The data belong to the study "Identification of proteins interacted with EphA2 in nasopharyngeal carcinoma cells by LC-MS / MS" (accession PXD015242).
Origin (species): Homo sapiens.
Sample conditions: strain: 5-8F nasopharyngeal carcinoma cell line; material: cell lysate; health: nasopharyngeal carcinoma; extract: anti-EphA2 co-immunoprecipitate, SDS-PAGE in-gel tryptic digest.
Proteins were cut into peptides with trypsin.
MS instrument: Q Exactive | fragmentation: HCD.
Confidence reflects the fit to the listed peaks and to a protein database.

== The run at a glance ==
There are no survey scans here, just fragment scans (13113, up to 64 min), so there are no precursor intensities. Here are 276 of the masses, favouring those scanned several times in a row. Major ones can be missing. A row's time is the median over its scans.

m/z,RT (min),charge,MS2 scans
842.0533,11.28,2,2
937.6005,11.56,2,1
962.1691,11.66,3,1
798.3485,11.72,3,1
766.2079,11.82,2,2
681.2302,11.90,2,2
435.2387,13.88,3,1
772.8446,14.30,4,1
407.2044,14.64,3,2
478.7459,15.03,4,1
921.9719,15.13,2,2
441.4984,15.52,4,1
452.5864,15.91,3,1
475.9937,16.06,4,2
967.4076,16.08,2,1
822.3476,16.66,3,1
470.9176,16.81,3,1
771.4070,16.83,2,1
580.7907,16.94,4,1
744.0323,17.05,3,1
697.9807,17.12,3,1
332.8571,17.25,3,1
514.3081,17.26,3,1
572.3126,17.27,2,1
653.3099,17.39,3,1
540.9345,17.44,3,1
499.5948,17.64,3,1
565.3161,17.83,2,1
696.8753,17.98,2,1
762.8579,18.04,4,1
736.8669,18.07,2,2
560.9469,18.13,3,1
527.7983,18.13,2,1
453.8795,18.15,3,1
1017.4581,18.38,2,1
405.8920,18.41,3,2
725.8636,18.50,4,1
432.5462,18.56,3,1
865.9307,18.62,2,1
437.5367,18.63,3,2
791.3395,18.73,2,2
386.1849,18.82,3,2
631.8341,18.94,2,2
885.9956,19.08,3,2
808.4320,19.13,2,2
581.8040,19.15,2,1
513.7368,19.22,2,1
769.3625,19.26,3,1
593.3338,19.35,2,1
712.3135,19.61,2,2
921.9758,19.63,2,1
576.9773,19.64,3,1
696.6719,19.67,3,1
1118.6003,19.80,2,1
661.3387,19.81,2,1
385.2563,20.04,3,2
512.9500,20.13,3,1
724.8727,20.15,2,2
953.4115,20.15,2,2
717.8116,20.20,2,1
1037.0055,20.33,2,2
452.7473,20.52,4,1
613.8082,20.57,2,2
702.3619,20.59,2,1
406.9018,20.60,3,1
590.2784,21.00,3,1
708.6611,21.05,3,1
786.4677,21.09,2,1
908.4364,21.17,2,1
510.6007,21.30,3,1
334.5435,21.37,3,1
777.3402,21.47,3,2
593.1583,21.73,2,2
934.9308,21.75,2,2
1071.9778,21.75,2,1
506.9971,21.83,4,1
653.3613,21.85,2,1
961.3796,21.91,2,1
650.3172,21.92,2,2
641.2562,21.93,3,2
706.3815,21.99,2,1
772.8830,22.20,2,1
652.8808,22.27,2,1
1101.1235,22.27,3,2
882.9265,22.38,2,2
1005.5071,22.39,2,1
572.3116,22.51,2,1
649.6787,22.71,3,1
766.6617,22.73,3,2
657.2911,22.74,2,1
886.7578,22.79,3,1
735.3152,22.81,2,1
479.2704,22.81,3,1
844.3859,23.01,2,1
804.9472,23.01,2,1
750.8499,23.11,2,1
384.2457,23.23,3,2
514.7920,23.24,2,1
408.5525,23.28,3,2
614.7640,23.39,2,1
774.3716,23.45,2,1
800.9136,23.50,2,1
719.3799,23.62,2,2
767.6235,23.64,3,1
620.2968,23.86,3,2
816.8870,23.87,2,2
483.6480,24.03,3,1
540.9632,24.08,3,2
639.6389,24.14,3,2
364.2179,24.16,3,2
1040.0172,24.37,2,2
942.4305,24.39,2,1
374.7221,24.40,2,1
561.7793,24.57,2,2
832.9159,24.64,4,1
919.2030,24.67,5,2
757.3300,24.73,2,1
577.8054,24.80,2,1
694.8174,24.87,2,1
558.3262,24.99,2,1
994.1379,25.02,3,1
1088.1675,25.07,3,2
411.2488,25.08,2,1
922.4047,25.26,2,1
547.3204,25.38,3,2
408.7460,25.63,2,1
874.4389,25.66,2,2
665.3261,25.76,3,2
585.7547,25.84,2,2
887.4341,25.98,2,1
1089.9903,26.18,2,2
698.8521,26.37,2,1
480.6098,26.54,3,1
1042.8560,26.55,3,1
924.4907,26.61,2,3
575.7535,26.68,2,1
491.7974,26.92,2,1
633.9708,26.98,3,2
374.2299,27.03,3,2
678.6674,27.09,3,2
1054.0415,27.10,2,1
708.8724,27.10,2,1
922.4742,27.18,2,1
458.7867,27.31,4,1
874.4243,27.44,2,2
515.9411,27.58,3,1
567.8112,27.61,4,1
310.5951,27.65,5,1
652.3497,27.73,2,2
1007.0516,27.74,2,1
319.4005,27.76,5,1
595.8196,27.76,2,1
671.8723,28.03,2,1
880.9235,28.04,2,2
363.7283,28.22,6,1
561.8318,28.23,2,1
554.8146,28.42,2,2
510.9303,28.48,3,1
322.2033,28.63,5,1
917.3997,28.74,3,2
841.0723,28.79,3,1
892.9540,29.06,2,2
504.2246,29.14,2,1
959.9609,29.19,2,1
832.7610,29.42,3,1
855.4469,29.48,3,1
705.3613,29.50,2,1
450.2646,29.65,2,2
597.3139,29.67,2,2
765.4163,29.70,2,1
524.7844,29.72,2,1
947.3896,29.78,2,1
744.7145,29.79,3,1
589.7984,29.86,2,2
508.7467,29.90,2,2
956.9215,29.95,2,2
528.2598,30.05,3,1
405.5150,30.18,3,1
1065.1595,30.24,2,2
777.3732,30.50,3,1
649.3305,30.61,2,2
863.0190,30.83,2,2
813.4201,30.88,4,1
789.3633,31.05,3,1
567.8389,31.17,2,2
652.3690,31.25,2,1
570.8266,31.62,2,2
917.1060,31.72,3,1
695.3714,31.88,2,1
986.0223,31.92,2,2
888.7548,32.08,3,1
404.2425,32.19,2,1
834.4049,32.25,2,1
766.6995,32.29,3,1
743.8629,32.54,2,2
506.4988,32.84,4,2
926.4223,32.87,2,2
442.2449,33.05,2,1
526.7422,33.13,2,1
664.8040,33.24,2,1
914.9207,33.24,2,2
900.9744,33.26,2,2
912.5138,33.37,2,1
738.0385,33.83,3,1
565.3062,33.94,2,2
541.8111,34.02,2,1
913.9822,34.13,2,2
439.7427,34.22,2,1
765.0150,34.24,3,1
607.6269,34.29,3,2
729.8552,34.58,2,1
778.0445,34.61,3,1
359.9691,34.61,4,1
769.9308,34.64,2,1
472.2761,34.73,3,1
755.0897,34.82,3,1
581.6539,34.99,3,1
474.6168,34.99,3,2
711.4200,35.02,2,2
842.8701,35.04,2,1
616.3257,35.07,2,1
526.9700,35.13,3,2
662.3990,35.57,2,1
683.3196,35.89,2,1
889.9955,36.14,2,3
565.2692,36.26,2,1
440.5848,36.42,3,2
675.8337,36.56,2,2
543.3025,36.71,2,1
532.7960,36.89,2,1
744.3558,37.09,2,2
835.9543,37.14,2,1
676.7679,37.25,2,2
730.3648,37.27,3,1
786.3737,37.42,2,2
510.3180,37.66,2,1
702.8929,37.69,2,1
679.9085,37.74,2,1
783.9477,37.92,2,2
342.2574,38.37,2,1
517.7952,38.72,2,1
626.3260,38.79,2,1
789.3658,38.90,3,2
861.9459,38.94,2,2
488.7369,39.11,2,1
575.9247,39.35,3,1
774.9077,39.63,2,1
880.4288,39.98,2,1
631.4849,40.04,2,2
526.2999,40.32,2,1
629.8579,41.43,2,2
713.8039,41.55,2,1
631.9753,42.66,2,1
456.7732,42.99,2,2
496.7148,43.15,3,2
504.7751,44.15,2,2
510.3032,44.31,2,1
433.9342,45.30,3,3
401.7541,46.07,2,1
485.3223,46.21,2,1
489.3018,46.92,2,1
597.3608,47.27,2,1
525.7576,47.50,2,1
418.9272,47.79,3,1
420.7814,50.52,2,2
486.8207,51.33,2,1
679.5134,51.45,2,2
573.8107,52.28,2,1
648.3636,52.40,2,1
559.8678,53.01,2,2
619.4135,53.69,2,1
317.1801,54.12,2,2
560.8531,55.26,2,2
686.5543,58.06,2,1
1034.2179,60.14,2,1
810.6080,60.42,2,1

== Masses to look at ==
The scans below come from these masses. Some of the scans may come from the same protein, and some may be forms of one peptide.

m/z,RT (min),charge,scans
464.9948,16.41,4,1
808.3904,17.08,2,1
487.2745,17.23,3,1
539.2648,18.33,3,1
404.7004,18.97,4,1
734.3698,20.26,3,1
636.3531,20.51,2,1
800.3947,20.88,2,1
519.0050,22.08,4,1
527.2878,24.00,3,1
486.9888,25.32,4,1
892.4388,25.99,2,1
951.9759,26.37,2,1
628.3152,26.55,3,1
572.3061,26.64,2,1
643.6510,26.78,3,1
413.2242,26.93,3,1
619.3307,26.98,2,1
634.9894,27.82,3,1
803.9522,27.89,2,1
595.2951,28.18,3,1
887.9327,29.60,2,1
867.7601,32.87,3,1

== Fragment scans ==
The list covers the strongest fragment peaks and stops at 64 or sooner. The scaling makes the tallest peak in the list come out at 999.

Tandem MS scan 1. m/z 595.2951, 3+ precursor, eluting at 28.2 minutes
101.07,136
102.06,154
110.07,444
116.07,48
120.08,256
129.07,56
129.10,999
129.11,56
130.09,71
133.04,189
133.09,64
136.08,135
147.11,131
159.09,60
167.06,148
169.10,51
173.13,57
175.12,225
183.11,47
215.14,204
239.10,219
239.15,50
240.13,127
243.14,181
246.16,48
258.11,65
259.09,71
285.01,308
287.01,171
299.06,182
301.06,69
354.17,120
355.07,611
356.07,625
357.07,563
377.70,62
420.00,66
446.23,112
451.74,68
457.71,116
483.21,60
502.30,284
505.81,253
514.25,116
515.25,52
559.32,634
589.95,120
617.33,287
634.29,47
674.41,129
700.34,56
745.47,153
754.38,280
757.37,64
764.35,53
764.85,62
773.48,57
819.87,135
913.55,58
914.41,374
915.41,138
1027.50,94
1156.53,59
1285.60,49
Explained peaks: 175.12 is y(1) +R; 246.16 is y(2) +A; 502.30 is y(4) +LE(+14.02); 617.33 is y(5) +D; 754.38 is y(6) +H; 377.70 is y(6)++; 914.41 is y(7) +C(+57.02); 457.71 is y(7)++; 1027.50 is y(8) +I; 514.25 is y(8)++; 1156.53 is y(9) +E; 1285.60 is y(10) +E; 764.35 is y(12)++ +EL; 757.37 is b(6); 243.14 is y(4)-NH3++; 634.29 is y(10)-H2O++; 819.87 is y(13)-NH3++; 239.15 is b(2)-H2O; 240.13 is b(2)-NH3; 101.07 is Q immonium; 102.06 is E immonium; 110.07 is H immonium; 133.04 is C(cam) immonium; 764.85 is y(12)++ 13C
Likeliest peptide: KQELEEIC(+57.02)HDLE(+14.02)AR (0.85)
Source protein: Myosin-9 (MYH9, P35579)

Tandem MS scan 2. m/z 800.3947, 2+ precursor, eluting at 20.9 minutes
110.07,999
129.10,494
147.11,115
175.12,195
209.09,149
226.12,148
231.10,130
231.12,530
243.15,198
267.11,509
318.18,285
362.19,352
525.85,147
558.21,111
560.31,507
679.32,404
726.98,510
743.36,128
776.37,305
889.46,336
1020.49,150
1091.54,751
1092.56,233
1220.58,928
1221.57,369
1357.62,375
Explained peaks: 175.12 is y(1) +R; 318.18 is y(2) +E(+14.02); 560.31 is y(4) +LE; 776.37 is y(6) +TD; 889.46 is y(7) +I; 1020.49 is y(8) +M; 1091.54 is y(9) +A; 1220.58 is y(10) +E; 1357.62 is y(11) +H; 679.32 is y(11)++; 743.36 is y(12)++ +K; 243.15 is b(2) +NK; 226.12 is b(2)-NH3; 362.19 is b(3)-H2O; 267.11 is HE internal; 110.07 is H immonium
Likeliest peptide: NKHEAMITDLEE(+14.02)R (0.80); or NKHEAMITDLE(+14.02)ER (0.10)
Source protein: Myosin-9 (MYH9, P35579)

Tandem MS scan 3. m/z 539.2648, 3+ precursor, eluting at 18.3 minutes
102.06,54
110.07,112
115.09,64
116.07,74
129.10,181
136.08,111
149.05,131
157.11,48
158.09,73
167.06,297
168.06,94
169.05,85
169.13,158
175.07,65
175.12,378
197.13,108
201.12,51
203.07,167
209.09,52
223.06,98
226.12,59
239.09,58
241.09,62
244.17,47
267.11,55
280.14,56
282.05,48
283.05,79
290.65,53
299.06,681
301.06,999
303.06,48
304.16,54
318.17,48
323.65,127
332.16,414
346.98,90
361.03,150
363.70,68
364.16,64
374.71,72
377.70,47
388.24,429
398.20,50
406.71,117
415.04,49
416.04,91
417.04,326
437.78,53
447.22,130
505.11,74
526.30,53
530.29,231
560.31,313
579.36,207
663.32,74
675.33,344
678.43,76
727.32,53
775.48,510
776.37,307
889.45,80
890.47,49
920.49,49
Explained peaks: 175.12 is y(1) +R; 304.16 is y(2) +E; 447.22 is y(3) +E(+14.02); 560.31 is y(4) +L; 675.33 is y(5) +D; 776.37 is y(6) +T; 889.45 is y(7) +I; 290.65 is b(5)++; 727.32 is b(6) +M(+15.99); 364.16 is b(6)++; 157.11 is y(1)-H2O; 158.09 is y(1)-NH3; 226.12 is b(2)-NH3; 663.32 is b(6)-CH4SO; 332.16 is AM(+15.99)I internal; 102.06 is E immonium; 110.07 is H immonium
Likeliest peptide: NKHEAM(+15.99)ITDLE(+14.02)ER (0.80); or NKHEAM(+15.99)ITDLEE(+14.02)R (0.10)
Source protein: Myosin-9 (MYH9, P35579)

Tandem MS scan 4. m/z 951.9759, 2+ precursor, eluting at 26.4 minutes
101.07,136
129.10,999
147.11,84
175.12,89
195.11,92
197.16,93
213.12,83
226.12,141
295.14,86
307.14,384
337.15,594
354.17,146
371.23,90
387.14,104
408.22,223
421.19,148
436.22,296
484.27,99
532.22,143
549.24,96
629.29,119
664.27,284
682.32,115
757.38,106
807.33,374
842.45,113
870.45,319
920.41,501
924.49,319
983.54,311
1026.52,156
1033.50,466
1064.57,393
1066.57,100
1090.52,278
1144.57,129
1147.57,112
Explained peaks: 147.11 is y(1) +K; 307.14 is y(2) +C(+57.02); 421.19 is y(3) +N; 549.24 is y(4) +Q; 664.27 is y(5) +D; 807.33 is y(6) +E(+14.02); 920.41 is y(7) +L; 1033.50 is y(8) +I; 371.23 is b(3) +KLE; 757.38 is b(6) +EEQ; 870.45 is b(7) +I; 983.54 is b(8) +I; 129.10 is y(1)-H2O; 532.22 is y(4)-NH3; 101.07 is Q immonium
Likeliest peptide: KLEEEQIILE(+14.02)DQNC(+57.02)K (0.90)
Source protein: Myosin-9 (MYH9, P35579)

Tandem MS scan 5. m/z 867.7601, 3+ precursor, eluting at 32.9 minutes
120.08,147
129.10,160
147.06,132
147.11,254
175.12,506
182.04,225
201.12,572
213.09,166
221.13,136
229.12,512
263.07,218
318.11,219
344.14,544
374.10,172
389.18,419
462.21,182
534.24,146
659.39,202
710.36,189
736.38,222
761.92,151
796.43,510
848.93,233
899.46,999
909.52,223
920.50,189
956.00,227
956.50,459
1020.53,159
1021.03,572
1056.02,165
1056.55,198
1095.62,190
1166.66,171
Explained peaks: 175.12 is y(1) +R; 659.39 is y(5); 796.43 is y(6) +H; 909.52 is y(7) +L; 1095.62 is y(9) +SV; 1166.66 is y(10) +A; 761.92 is y(13)++ +LNE; 848.93 is y(14)++ +C(+71.04); 899.46 is y(15)++ +T; 956.00 is y(16)++ +L; 1020.53 is y(17)++ +E; 229.12 is b(2) +VE; 344.14 is b(3) +D; 201.12 is a(2); 263.07 is DM(+15.99) internal; 389.18 is LTC(+71.04) internal; 956.50 is y(16)++ 13C
Likeliest peptide: VEDM(+15.99)AELTC(+71.04)LNEASVLHNLKER (0.90)
Source protein: Myosin-9 (MYH9, P35579)

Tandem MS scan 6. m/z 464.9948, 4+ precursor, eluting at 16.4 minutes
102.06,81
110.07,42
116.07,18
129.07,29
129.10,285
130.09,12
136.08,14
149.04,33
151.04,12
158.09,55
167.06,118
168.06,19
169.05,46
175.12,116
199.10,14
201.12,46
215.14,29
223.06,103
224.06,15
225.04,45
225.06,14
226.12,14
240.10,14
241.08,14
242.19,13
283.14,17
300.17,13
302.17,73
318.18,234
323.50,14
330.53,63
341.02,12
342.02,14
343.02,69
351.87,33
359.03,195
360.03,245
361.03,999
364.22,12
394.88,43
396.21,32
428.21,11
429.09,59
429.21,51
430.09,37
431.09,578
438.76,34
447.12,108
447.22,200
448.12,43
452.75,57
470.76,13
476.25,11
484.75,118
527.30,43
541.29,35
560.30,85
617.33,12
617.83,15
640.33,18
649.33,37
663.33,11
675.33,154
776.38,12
Explained peaks: 175.12 is y(1) +R; 318.18 is y(2) +E(+14.02); 447.22 is y(3) +E; 560.30 is y(4) +L; 675.33 is y(5) +D; 776.38 is y(6) +T; 242.19 is b(2) +LK; 484.75 is b(8)++; 323.50 is b(8)+++; 541.29 is b(9)++ +I; 394.88 is b(10)+++ +T; 649.33 is b(11)++ +D; 158.09 is y(1)-NH3; 300.17 is y(2)-H2O; 429.21 is y(3)-H2O; 102.06 is E immonium; 110.07 is H immonium
Likeliest peptide: LKNKHEAM(+15.99)ITDLEE(+14.02)R (0.90)
Source protein: Myosin-9 (MYH9, P35579)

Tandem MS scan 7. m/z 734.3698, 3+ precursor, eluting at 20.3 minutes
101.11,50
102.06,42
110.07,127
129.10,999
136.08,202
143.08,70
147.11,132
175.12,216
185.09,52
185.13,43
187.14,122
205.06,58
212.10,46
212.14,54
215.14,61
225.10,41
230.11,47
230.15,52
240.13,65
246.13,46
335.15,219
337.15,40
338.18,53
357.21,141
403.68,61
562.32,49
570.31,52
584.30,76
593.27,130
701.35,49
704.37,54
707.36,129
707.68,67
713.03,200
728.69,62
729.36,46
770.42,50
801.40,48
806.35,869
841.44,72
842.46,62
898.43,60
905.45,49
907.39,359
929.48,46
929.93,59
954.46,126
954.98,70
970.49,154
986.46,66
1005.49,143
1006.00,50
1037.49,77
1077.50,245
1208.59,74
Explained peaks: 175.12 is y(1) +R; 593.27 is y(4) +QE(+14.02)M(+15.99); 905.45 is y(7) +AQI; 929.93 is y(15)++; 986.46 is y(16)++ +L; 230.15 is b(2) +KT; 801.40 is b(7); 929.48 is b(8) +K; 584.30 is b(10)++ +TH; 970.49 is y(8)-CH4SO; 212.14 is b(2)-H2O; 1005.49 is b(17)-NH3++; 101.11 is a(1); 713.03 is precursor-CH4SO+++; 728.69 is precursor-NH3+++; 102.06 is E immonium; 110.07 is H immonium
Likeliest peptide: KTLEEEAKTHEAQIQE(+14.02)M(+15.99)R (0.40)
Source protein: Myosin-9 (MYH9, P35579), if the peptide is right

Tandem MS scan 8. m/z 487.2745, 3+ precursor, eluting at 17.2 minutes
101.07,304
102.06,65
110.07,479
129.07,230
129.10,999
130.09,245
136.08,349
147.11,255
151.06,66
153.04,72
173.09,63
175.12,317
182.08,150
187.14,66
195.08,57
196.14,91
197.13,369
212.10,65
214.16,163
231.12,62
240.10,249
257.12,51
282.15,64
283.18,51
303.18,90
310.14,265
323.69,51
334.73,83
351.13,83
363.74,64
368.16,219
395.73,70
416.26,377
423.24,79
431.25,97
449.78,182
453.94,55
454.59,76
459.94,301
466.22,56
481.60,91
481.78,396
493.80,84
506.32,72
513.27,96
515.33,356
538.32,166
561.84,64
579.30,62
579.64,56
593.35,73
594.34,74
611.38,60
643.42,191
Explained peaks: 175.12 is y(1) +R; 303.18 is y(2) +Q; 416.26 is y(3) +I; 515.33 is y(4) +V; 643.42 is y(5) +K; 395.73 is y(6)++ +M(+15.99); 431.25 is y(7)++ +A; 481.78 is y(8)++ +T; 538.32 is y(9)++ +L; 257.12 is b(2) +QQ; 363.74 is y(6)-CH4SO++; 449.78 is y(8)-CH4SO++; 506.32 is y(9)-CH4SO++; 593.35 is y(10)-H2O++; 240.10 is b(2)-NH3; 368.16 is b(3)-NH3; 101.07 is a(1)
Likeliest peptide: QQQLTAM(+15.99)KVIQR (0.50); or QQQLTAM(+15.99)KVLQR (0.50)
Source protein: Myosin-9 (MYH9, P35579) (or a close relative)

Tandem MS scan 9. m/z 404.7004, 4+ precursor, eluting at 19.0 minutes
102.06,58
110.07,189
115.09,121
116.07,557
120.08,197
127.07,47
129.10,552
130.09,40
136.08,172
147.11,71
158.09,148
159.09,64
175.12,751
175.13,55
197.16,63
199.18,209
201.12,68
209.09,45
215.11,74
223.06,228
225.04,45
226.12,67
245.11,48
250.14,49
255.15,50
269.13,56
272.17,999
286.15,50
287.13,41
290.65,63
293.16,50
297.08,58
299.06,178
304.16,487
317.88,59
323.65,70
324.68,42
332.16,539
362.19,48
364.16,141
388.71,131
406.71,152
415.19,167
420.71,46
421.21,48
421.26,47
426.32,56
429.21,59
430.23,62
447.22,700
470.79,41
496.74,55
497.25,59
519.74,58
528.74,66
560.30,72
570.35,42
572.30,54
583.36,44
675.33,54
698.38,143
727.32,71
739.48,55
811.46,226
Compared with scan 6, this peptide measures about 241.18 Da lighter. Recurring here: that scan's y(1), y(3), y(4) and y(5). Moved by the same mass, divided by the ion's charge: that scan's b(8)++ to 364.16 (b(6)++ here), b(9)++ to 420.71 (b(7)++ here), b(11)++ to 528.74 (b(9)++ here).
Explained peaks: 175.12 is y(1) +R; 304.16 is y(2) +E; 447.22 is y(3) +E(+14.02); 560.30 is y(4) +L; 675.33 is y(5) +D; 290.65 is b(5)++; 727.32 is b(6) +M(+15.99); 364.16 is b(6)++; 420.71 is b(7)++ +I; 528.74 is b(9)++ +TD; 158.09 is y(1)-NH3; 286.15 is y(2)-H2O; 287.13 is y(2)-NH3; 429.21 is y(3)-H2O; 215.11 is y(3)-H2O++; 226.12 is b(2)-NH3; 362.19 is b(3)-H2O; 519.74 is b(9)-H2O++; 332.16 is AM(+15.99)I internal; 102.06 is E immonium; 110.07 is H immonium; 421.21 is b(7)++ 13C
Likeliest peptide: NKHEAM(+15.99)ITDLE(+14.02)ER (0.90)
Source protein: Myosin-9 (MYH9, P35579)

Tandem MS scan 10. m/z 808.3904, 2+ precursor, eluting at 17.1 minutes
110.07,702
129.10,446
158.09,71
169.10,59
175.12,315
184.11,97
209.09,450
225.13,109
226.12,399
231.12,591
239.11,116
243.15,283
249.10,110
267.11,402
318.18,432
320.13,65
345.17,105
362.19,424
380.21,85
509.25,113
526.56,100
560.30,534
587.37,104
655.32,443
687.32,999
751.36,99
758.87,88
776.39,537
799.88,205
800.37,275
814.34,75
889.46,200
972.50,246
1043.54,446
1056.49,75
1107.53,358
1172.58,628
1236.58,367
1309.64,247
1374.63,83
Against scan 6, the neutral mass is about 241.18 Da lighter. The peaks in common include that scan's y(1), y(2), y(4) and y(6).
Explained peaks: 175.12 is y(1) +R; 318.18 is y(2) +E(+14.02); 560.30 is y(4) +LE; 776.39 is y(6) +TD; 889.46 is y(7) +I; 1107.53 is y(9) +AM(+15.99); 1236.58 is y(10) +E; 687.32 is y(11)++ +H; 751.36 is y(12)++ +K; 243.15 is b(2) +NK; 380.21 is b(3) +H; 509.25 is b(4) +E; 1056.49 is b(9); 158.09 is y(1)-NH3; 972.50 is y(8)-CH4SO; 1043.54 is y(9)-CH4SO; 1172.58 is y(10)-CH4SO; 1309.64 is y(11)-CH4SO; 655.32 is y(11)-CH4SO++; 225.13 is b(2)-H2O; 226.12 is b(2)-NH3; 362.19 is b(3)-H2O; 799.88 is precursor-NH3++; 239.11 is HE-CO internal; 249.10 is HE-H2O internal; 267.11 is HE internal; 110.07 is H immonium
Likeliest peptide: NKHEAM(+15.99)ITDLEE(+14.02)R (0.75); or NKHEAM(+15.99)ITDLE(+14.02)ER (0.10)
Source protein: Myosin-9 (MYH9, P35579)

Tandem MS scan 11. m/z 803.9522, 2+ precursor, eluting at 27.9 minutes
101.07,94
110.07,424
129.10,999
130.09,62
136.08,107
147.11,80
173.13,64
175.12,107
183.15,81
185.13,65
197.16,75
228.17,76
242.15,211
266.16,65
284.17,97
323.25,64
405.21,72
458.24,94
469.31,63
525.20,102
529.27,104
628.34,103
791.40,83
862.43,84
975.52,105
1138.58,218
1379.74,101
Explained peaks: 147.11 is y(1) +K; 284.17 is y(2) +H; 458.24 is y(4) +SS; 529.27 is y(5) +A; 628.34 is y(6) +V; 791.40 is y(7) +Y; 862.43 is y(8) +A; 975.52 is y(9) +L; 1138.58 is y(10) +Y; 1379.74 is y(12) +IQ; 228.17 is b(2) +KV; 469.31 is b(4) +IQ; 129.10 is y(1)-H2O; 130.09 is y(1)-NH3; 266.16 is y(2)-H2O; 323.25 is b(3)-H2O; 185.13 is LA internal; 242.15 is IQ internal; 405.21 is IQY internal; 101.07 is Q immonium; 110.07 is H immonium; 136.08 is Y immonium
Likeliest peptide: KVIQYLAYVASSHK (0.99)
Source protein: Myosin-9 (MYH9, P35579)

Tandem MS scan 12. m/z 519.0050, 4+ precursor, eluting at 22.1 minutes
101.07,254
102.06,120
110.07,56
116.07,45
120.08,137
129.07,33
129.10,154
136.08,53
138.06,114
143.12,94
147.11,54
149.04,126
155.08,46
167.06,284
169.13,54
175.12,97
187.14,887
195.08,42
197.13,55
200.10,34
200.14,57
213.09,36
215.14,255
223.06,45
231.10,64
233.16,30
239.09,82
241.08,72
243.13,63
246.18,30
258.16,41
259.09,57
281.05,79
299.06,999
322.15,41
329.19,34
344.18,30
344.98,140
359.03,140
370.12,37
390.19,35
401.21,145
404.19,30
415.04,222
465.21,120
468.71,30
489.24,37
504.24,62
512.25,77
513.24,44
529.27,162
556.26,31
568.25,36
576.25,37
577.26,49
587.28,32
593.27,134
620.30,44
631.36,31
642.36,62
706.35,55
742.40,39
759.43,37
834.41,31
Explained peaks: 175.12 is y(1) +R; 322.15 is y(2) +M(+15.99); 465.21 is y(3) +E(+14.02); 593.27 is y(4) +Q; 706.35 is y(5) +I; 834.41 is y(6) +Q; 215.14 is b(2) +TL; 344.18 is b(3) +E; 390.19 is b(10)+++; 620.30 is b(11)++ +A; 258.16 is y(2)-CH4SO; 401.21 is y(3)-CH4SO; 529.27 is y(4)-CH4SO; 576.25 is y(4)-NH3; 642.36 is y(5)-CH4SO; 197.13 is b(2)-H2O; 187.14 is a(2); 101.07 is Q immonium; 102.06 is E immonium; 110.07 is H immonium
Likeliest peptide: TLEEEAKTHEAQIQE(+14.02)M(+15.99)R (0.90)
Source protein: Myosin-9 (MYH9, P35579)

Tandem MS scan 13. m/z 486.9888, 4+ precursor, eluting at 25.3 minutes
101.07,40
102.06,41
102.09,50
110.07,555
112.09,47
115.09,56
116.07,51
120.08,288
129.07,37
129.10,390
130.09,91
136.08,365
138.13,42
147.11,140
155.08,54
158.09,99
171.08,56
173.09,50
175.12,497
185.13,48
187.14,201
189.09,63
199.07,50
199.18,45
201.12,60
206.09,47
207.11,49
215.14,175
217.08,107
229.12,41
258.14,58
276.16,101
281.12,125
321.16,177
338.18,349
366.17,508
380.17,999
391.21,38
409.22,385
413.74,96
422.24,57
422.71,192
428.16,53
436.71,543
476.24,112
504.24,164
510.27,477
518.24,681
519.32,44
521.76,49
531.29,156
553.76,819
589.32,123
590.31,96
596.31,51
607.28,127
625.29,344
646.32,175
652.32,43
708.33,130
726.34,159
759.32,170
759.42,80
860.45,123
Explained peaks: 175.12 is y(1) +R; 338.18 is y(2) +Y; 409.22 is y(3) +A; 510.27 is y(4) +T; 625.29 is y(5) +D; 726.34 is y(6) +T; 281.12 is b(2) +HE(+14.02); 428.16 is b(3) +M(+15.99); 759.32 is b(6) +PPH; 380.17 is b(6)++; 436.71 is b(7)++ +I; 518.24 is b(8)++ +Y; 553.76 is b(9)++ +A; 158.09 is y(1)-NH3; 321.16 is y(2)-NH3; 607.28 is y(5)-H2O; 708.33 is y(6)-H2O; 155.08 is TA-H2O internal; 173.09 is TA internal; 185.13 is AI internal; 187.14 is IT-CO internal; 189.09 is TD-CO internal; 199.07 is TD-H2O internal; 215.14 is IT internal; 217.08 is TD internal; 110.07 is H immonium; 112.09 is R-NH3 immonium; 136.08 is Y immonium
Likeliest peptide: HE(+14.02)M(+15.99)PPHIYAITDTAYR (0.90)
Source protein: Myosin-9 (MYH9, P35579)

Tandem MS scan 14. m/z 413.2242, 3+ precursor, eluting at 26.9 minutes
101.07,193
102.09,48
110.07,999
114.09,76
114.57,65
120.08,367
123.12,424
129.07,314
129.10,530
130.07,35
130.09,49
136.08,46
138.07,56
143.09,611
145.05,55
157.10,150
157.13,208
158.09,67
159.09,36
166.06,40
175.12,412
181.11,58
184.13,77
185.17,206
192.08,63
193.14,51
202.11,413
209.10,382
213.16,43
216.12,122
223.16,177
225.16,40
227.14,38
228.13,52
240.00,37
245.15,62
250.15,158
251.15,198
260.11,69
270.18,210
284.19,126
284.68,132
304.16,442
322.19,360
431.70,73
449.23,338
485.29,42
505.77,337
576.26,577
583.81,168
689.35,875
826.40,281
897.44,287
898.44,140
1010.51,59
Explained peaks: 175.12 is y(1) +R; 304.16 is y(2) +E; 576.26 is y(4) +E(+14.02)E; 689.35 is y(5) +L; 826.40 is y(6) +H; 897.44 is y(7) +A; 449.23 is y(7)++; 505.77 is y(8)++ +L; 583.81 is y(10)++ +GV; 129.07 is b(2) +AG; 228.13 is b(3) +V; 158.09 is y(1)-NH3; 101.07 is a(2); 129.10 is GV-CO internal; 157.10 is GV internal; 181.11 is AH-CO internal; 185.17 is VL-CO internal; 209.10 is AH internal; 213.16 is VL internal; 223.16 is HL-CO internal; 251.15 is HL internal; 270.18 is GVL internal; 322.19 is LAH internal; 110.07 is H immonium
Likeliest peptide: AGVLAHLE(+14.02)EER (0.45); or AGVLAHLEE(+14.02)ER (0.45)
Source protein: Myosin-9 (MYH9, P35579) (or a close relative)

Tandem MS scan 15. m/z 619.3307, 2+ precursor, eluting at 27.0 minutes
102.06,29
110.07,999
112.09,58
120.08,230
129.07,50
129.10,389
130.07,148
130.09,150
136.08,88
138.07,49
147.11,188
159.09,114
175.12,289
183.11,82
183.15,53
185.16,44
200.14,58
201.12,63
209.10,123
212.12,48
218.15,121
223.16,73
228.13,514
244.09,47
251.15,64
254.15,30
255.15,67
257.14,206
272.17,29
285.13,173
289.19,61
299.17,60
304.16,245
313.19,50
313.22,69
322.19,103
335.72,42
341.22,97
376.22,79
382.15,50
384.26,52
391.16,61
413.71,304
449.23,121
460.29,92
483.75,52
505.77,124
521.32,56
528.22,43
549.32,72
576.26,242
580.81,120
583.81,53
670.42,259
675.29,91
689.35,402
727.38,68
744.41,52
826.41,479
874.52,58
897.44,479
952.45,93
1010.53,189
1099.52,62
Explained peaks: 175.12 is y(1) +R; 304.16 is y(2) +E; 576.26 is y(4) +E(+14.02)E; 689.35 is y(5) +L; 826.41 is y(6) +H; 413.71 is y(6)++; 897.44 is y(7) +A; 449.23 is y(7)++; 1010.53 is y(8) +L; 505.77 is y(8)++; 583.81 is y(10)++ +GV; 129.07 is b(2) +AG; 228.13 is b(3) +V; 341.22 is b(4) +L; 549.32 is b(6) +AH; 200.14 is a(3); 313.22 is a(4); 521.32 is a(6); 209.10 is AH internal; 223.16 is HL-CO internal; 251.15 is HL internal; 322.19 is LAH internal; 102.06 is E immonium; 110.07 is H immonium; 112.09 is R-NH3 immonium
Likeliest peptide: AGVLAHLE(+14.02)EER (0.45); or AGVLAHLEE(+14.02)ER (0.45)
Source protein: Myosin-9 (MYH9, P35579) (or a close relative)

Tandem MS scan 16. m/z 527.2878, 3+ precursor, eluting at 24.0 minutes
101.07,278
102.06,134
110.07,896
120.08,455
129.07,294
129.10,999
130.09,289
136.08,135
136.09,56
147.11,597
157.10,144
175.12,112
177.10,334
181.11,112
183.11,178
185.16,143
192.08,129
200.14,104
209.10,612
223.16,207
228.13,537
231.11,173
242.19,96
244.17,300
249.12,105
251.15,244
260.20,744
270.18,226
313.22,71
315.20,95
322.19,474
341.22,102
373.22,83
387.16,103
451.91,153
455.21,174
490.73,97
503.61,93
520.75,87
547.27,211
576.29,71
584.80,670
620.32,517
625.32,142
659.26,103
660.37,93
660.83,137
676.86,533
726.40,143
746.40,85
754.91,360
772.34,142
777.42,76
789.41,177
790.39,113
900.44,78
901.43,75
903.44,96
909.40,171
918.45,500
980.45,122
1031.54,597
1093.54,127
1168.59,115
Explained peaks: 147.11 is y(1) +K; 260.20 is y(2) +L; 660.37 is y(5) +ERD; 789.41 is y(6) +E; 918.45 is y(7) +E; 1031.54 is y(8) +L; 1168.59 is y(9) +H; 584.80 is y(9)++; 620.32 is y(10)++ +A; 676.86 is y(11)++ +L; 726.40 is y(12)++ +V; 754.91 is y(13)++ +G; 503.61 is y(13)+++; 129.07 is b(2) +AG; 228.13 is b(3) +V; 341.22 is b(4) +L; 660.83 is b(12)++; 129.10 is y(1)-H2O; 130.09 is y(1)-NH3; 242.19 is y(2)-H2O; 900.44 is y(7)-H2O; 901.43 is y(7)-NH3; 576.29 is y(9)-NH3++; 746.40 is y(13)-NH3++; 101.07 is a(2); 200.14 is a(3); 313.22 is a(4); 157.10 is GV internal; 181.11 is AH-CO internal; 209.10 is AH internal; 223.16 is HL-CO internal; 251.15 is HL internal; 270.18 is GVL internal; 322.19 is LAH internal; 102.06 is E immonium; 110.07 is H immonium
Likeliest peptide: AGVLAHLEEERDLK (0.99)
Source protein: Myosin-9 (MYH9, P35579) (or a close relative)

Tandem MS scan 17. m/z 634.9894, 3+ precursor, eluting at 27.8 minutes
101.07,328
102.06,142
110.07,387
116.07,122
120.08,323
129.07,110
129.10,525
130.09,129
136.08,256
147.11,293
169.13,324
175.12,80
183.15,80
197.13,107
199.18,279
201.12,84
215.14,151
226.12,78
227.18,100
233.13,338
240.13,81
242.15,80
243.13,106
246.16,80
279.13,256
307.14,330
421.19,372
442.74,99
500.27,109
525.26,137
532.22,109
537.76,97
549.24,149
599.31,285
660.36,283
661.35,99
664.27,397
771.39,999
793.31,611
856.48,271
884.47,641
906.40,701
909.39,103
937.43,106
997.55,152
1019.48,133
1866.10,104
Same neutral mass as scan 4, at another charge. A modification may sit on another residue here, which would move the fragments between the two sites. The peaks in common include that scan's y(1), y(2), y(3), y(4) and y(5).
Explained peaks: 147.11 is y(1) +K; 307.14 is y(2) +C(+57.02); 421.19 is y(3) +N; 549.24 is y(4) +Q; 664.27 is y(5) +D; 793.31 is y(6) +E; 906.40 is y(7) +L; 1019.48 is y(8) +I; 500.27 is b(4); 771.39 is b(6) +E(+14.02)Q; 884.47 is b(7) +I; 442.74 is b(7)++; 997.55 is b(8) +I; 129.10 is y(1)-H2O; 130.09 is y(1)-NH3; 532.22 is y(4)-NH3; 856.48 is a(7); 199.18 is II-CO internal; 215.14 is LE-CO internal; 227.18 is II internal; 242.15 is QI internal; 243.13 is LE internal; 101.07 is Q immonium; 102.06 is E immonium
Likeliest peptide: KLEEE(+14.02)QIILEDQNC(+57.02)K (0.75); or KLEE(+14.02)EQIILEDQNC(+57.02)K (0.05); or KLE(+14.02)EEQIILEDQNC(+57.02)K (0.05)
Source protein: Myosin-9 (MYH9, P35579)

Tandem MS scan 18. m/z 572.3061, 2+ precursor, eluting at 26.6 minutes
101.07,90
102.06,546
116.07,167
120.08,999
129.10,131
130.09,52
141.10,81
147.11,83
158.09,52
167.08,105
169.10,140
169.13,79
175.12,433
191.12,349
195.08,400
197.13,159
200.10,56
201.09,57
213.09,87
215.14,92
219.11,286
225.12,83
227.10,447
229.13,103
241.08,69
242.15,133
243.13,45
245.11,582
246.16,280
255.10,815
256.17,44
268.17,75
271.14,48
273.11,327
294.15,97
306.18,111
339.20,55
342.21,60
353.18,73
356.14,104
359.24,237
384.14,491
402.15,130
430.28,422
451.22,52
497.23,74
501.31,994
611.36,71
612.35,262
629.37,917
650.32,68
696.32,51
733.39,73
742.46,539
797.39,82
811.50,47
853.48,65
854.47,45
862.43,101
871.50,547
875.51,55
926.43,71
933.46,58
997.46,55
Explained peaks: 175.12 is y(1) +R; 246.16 is y(2) +A; 359.24 is y(3) +L; 430.28 is y(4) +A; 501.31 is y(5) +A; 629.37 is y(6) +Q; 742.46 is y(7) +L; 871.50 is y(8) +E; 273.11 is b(2) +EE(+14.02); 402.15 is b(3) +E; 158.09 is y(1)-NH3; 229.13 is y(2)-NH3; 342.21 is y(3)-NH3; 612.35 is y(6)-NH3; 853.48 is y(8)-H2O; 854.47 is y(8)-NH3; 255.10 is b(2)-H2O; 384.14 is b(3)-H2O; 497.23 is b(4)-H2O; 696.32 is b(6)-H2O; 102.06 is a(1); 245.11 is a(2); 200.10 is QA internal; 215.14 is EL-CO internal; 225.12 is EL-H2O internal; 242.15 is LQ internal; 243.13 is EL internal; 256.17 is AAL internal; 271.14 is QAA internal; 101.07 is Q immonium
Likeliest peptide: EE(+14.02)ELQAALAR (0.45); or E(+14.02)EELQAALAR (0.45)
Source protein: Myosin-9 (MYH9, P35579) (or a close relative)

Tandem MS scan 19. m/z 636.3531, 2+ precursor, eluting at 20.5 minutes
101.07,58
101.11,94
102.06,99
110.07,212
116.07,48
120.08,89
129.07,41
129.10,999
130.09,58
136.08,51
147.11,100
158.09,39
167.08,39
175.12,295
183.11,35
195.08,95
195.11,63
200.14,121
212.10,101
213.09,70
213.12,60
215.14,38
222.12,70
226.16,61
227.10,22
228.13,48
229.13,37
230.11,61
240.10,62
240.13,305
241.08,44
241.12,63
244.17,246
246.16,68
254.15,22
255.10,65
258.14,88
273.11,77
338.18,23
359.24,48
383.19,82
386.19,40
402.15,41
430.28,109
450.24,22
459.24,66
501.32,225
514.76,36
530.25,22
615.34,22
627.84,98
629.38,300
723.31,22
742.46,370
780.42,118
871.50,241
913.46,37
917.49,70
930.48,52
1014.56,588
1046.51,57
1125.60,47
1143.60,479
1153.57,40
Explained peaks: 175.12 is y(1) +R; 246.16 is y(2) +A; 359.24 is y(3) +L; 430.28 is y(4) +A; 501.32 is y(5) +A; 629.38 is y(6) +Q; 742.46 is y(7) +L; 871.50 is y(8) +E; 1014.56 is y(9) +E(+14.02); 1143.60 is y(10) +E; 258.14 is b(2) +KE; 530.25 is b(4) +E(+14.02)E; 386.19 is b(6)++ +LQ; 913.46 is b(8) +AA; 158.09 is y(1)-NH3; 229.13 is y(2)-NH3; 1125.60 is y(10)-H2O; 240.13 is b(2)-H2O; 241.12 is b(2)-NH3; 383.19 is b(3)-H2O; 101.11 is a(1); 627.84 is precursor-NH3++; 255.10 is EE(+14.02)-H2O internal; 273.11 is EE(+14.02) internal; 402.15 is EE(+14.02)E internal; 101.07 is Q immonium; 102.06 is E immonium
Likeliest peptide: KEE(+14.02)ELQAALAR (0.90)
Source protein: Myosin-9 (MYH9, P35579) (or a close relative)

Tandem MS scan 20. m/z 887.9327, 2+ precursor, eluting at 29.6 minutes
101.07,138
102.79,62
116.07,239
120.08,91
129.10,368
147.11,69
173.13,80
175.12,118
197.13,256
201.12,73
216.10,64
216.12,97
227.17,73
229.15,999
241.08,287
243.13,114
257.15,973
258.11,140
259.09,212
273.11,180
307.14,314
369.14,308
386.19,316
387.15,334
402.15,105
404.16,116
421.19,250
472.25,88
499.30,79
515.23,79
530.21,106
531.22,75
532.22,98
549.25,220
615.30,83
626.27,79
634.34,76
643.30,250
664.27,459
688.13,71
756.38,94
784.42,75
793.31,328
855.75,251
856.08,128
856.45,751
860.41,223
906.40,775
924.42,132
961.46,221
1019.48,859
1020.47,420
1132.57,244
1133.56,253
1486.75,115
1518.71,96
Against scan 4, the neutral mass is about 128.09 Da lighter. The peaks in common include that scan's y(1), y(2), y(3), y(4) and y(5).
Explained peaks: 147.11 is y(1) +K; 307.14 is y(2) +C(+57.02); 421.19 is y(3) +N; 549.25 is y(4) +Q; 664.27 is y(5) +D; 793.31 is y(6) +E; 906.40 is y(7) +L; 1019.48 is y(8) +I; 1132.57 is y(9) +I; 1518.71 is y(12) +EEQ; 257.15 is b(2) +LE(+14.02); 386.19 is b(3) +E; 515.23 is b(4) +E; 643.30 is b(5) +Q; 756.38 is b(6) +I; 129.10 is y(1)-H2O; 404.16 is y(3)-NH3; 532.22 is y(4)-NH3; 626.27 is b(5)-NH3; 229.15 is a(2); 615.30 is a(5); 227.17 is II internal; 241.08 is EE-H2O internal; 243.13 is LE internal; 258.11 is EQ internal; 259.09 is EE internal; 273.11 is E(+14.02)E internal; 369.14 is EEQ-H2O internal; 387.15 is EEQ internal; 402.15 is E(+14.02)EE internal; 530.21 is E(+14.02)EEQ internal; 101.07 is Q immonium; 1133.56 is y(9) 13C
Likeliest peptide: LE(+14.02)EEQIILEDQNC(+57.02)K (0.85)
Source protein: Myosin-9 (MYH9, P35579)

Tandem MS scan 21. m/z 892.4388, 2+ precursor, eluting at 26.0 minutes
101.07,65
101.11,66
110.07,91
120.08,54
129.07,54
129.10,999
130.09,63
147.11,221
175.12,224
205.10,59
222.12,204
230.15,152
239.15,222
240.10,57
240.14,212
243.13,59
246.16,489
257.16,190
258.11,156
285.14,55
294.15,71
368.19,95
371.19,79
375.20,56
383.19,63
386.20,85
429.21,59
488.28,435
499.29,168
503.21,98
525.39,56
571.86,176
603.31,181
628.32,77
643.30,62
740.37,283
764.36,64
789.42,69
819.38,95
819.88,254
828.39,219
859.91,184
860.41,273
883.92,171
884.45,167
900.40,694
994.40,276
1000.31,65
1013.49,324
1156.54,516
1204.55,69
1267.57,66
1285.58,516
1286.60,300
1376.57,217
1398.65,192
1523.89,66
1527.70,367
The same neutral mass as scan 1, at another charge, but 2 min earlier. A modification may sit on another residue here, which would move the fragments between the two sites. The peaks in common include that scan's y(1), y(2), y(9), y(10) and y(12)++.
Explained peaks: 175.12 is y(1) +R; 246.16 is y(2) +A; 375.20 is y(3) +E; 488.28 is y(4) +L; 603.31 is y(5) +D; 740.37 is y(6) +H; 900.40 is y(7) +C(+57.02); 1013.49 is y(8) +I; 1156.54 is y(9) +E(+14.02); 1285.58 is y(10) +E; 643.30 is y(10)++; 1398.65 is y(11) +L; 1527.70 is y(12) +E; 764.36 is y(12)++; 828.39 is y(13)++ +Q; 257.16 is b(2) +KQ; 386.20 is b(3) +E; 499.29 is b(4) +L; 628.32 is b(5) +E; 1267.57 is y(10)-H2O; 819.38 is y(13)-H2O++; 819.88 is y(13)-NH3++; 239.15 is b(2)-H2O; 240.14 is b(2)-NH3; 368.19 is b(3)-H2O; 101.11 is a(1); 883.92 is precursor-NH3++; 240.10 is QE-H2O internal; 243.13 is EL internal; 258.11 is QE internal; 371.19 is QEL internal; 101.07 is Q immonium; 110.07 is H immonium
Likeliest peptide: KQELEE(+14.02)IC(+57.02)HDLEAR (0.90)
Source protein: Myosin-9 (MYH9, P35579)

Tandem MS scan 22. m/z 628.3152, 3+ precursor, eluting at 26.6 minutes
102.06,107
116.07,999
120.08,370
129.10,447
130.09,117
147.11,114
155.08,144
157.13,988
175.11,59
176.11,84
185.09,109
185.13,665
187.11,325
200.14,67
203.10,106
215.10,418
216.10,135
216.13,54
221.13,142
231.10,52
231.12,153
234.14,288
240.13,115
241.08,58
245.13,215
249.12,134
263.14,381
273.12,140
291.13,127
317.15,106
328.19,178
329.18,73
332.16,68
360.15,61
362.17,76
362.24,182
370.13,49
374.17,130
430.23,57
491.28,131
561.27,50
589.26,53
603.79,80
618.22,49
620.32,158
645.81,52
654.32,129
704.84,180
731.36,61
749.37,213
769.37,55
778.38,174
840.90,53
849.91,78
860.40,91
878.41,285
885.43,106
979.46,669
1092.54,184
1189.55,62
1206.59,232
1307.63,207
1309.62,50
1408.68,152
Explained peaks: 147.11 is y(1) +K; 234.14 is y(2) +S; 362.24 is y(3) +K; 491.28 is y(4) +E; 620.32 is y(5) +E; 749.37 is y(6) +E; 878.41 is y(7) +E; 979.46 is y(8) +T; 1092.54 is y(9) +L; 1206.59 is y(10) +N; 603.79 is y(10)++; 1307.63 is y(11) +T; 654.32 is y(11)++; 1408.68 is y(12) +T; 704.84 is y(12)++; 778.38 is y(13)++ +F; 849.91 is y(14)++ +E(+14.02); 885.43 is y(15)++ +A; 185.13 is b(2) +IA; 328.19 is b(3) +E(+14.02); 129.10 is y(1)-H2O; 130.09 is y(1)-NH3; 216.13 is y(2)-H2O; 731.36 is y(6)-H2O; 860.40 is y(7)-H2O; 1189.55 is y(10)-NH3; 645.81 is y(11)-NH3++; 769.37 is y(13)-H2O++; 840.90 is y(14)-H2O++; 157.13 is a(2); 175.11 is TT-CO internal; 185.09 is TT-H2O internal; 187.11 is AE(+14.02)-CO internal; 203.10 is TT internal; 215.10 is AE(+14.02) internal; 216.10 is TN internal; 221.13 is FT-CO internal; 231.10 is TE internal; 249.12 is FT internal; 263.14 is E(+14.02)F-CO internal; 273.12 is E(+14.02)F-H2O internal; 291.13 is E(+14.02)F internal; 317.15 is TTN internal; 329.18 is TNL internal; 362.17 is AE(+14.02)F internal; 430.23 is TTNL internal; 102.06 is E immonium; 120.08 is F immonium
Likeliest peptide: IAE(+14.02)FTTNLTEEEEKSK (0.90)
Source protein: Myosin-9 (MYH9, P35579)

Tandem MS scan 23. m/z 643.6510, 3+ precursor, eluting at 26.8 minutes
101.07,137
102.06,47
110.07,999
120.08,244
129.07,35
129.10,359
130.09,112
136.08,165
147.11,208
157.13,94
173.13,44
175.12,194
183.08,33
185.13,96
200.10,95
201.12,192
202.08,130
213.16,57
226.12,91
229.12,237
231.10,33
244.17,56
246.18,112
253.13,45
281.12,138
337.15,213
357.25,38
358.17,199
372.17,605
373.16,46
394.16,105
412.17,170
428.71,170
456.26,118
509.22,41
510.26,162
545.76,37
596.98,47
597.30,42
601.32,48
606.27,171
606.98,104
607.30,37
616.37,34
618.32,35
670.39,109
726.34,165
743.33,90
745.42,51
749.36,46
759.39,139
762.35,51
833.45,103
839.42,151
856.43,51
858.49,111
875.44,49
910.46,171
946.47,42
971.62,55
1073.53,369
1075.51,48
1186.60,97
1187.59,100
Against scan 13, the neutral mass is about 15.99 Da lighter. Recurring here: that scan's b(2), y(1), y(4) and y(6). Moved by the same mass, divided by the ion's charge: that scan's b(3) to 412.17, b(6) to 743.33, b(6)++ to 372.17, b(7)++ to 428.71, b(9)++ to 545.76.
Explained peaks: 175.12 is y(1) +R; 510.26 is y(4) +TAY; 726.34 is y(6) +TD; 839.42 is y(7) +I; 910.46 is y(8) +A; 1073.53 is y(9) +Y; 1186.60 is y(10) +I; 759.39 is y(13)++ +PPH; 281.12 is b(2) +HE(+14.02); 412.17 is b(3) +M; 509.22 is b(4) +P; 606.27 is b(5) +P; 743.33 is b(6) +H; 372.17 is b(6)++; 856.43 is b(7) +I; 428.71 is b(7)++; 545.76 is b(9)++ +YA; 394.16 is b(3)-H2O; 253.13 is a(2); 157.13 is AI-CO internal; 185.13 is AI internal; 110.07 is H immonium; 136.08 is Y immonium; 1187.59 is y(10) 13C
Likeliest peptide: HE(+14.02)MPPHIYAITDTAYR (0.90)
Source protein: Myosin-9 (MYH9, P35579)

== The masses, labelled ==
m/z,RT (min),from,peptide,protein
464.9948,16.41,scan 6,LKNKHEAM(+15.99)ITDLEE(+14.02)R,MYH9
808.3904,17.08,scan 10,NKHEAM(+15.99)ITDLEE(+14.02)R (site uncertain),MYH9
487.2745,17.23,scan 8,QQQLTAM(+15.99)KVIQR (I or L uncertain),MYH9 (or a close relative)
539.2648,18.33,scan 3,NKHEAM(+15.99)ITDLE(+14.02)ER (site uncertain),MYH9
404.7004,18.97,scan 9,NKHEAM(+15.99)ITDLE(+14.02)ER,MYH9
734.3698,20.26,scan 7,KTLEEEAKTHEAQIQE(+14.02)M(+15.99)R (only a guess),"MYH9, if the peptide is right"
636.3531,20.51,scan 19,KEE(+14.02)ELQAALAR,MYH9 (or a close relative)
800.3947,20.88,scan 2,NKHEAMITDLEE(+14.02)R (site uncertain),MYH9
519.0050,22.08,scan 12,TLEEEAKTHEAQIQE(+14.02)M(+15.99)R,MYH9
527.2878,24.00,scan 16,AGVLAHLEEERDLK,MYH9 (or a close relative)
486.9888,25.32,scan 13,HE(+14.02)M(+15.99)PPHIYAITDTAYR,MYH9
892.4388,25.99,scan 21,KQELEE(+14.02)IC(+57.02)HDLEAR,MYH9
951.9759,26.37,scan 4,KLEEEQIILE(+14.02)DQNC(+57.02)K,MYH9
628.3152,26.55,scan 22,IAE(+14.02)FTTNLTEEEEKSK,MYH9
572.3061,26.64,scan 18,EE(+14.02)ELQAALAR (site uncertain),MYH9 (or a close relative)
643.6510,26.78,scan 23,HE(+14.02)MPPHIYAITDTAYR,MYH9
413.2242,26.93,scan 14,AGVLAHLE(+14.02)EER (site uncertain),MYH9 (or a close relative)
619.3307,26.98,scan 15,AGVLAHLE(+14.02)EER (site uncertain),MYH9 (or a close relative)
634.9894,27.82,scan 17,KLEEE(+14.02)QIILEDQNC(+57.02)K (site uncertain),MYH9
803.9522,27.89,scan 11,KVIQYLAYVASSHK,MYH9
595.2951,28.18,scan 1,KQELEEIC(+57.02)HDLE(+14.02)AR,MYH9
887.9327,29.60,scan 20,LE(+14.02)EEQIILEDQNC(+57.02)K,MYH9
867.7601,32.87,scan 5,VEDM(+15.99)AELTC(+71.04)LNEASVLHNLKER,MYH9

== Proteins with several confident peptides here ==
- Scans 1, 2, 3, 4, 5, 6, 8, 9, 10, 11, 12, 13, 14, 15, 16, 17, 18, 19, 20, 21, 22 and 23: 15 peptides of Myosin-9 (MYH9, P35579). These scans cover residues 83-104, 144-159, 186-199, 765-778, 803-814, 910-923, 975-989, 1001-1016, 1021-1035, 1081-1091 and 1175-1191 of its 1960 residues. 5 of the peptides could also come from a close relative. Scan 7 may belong here too.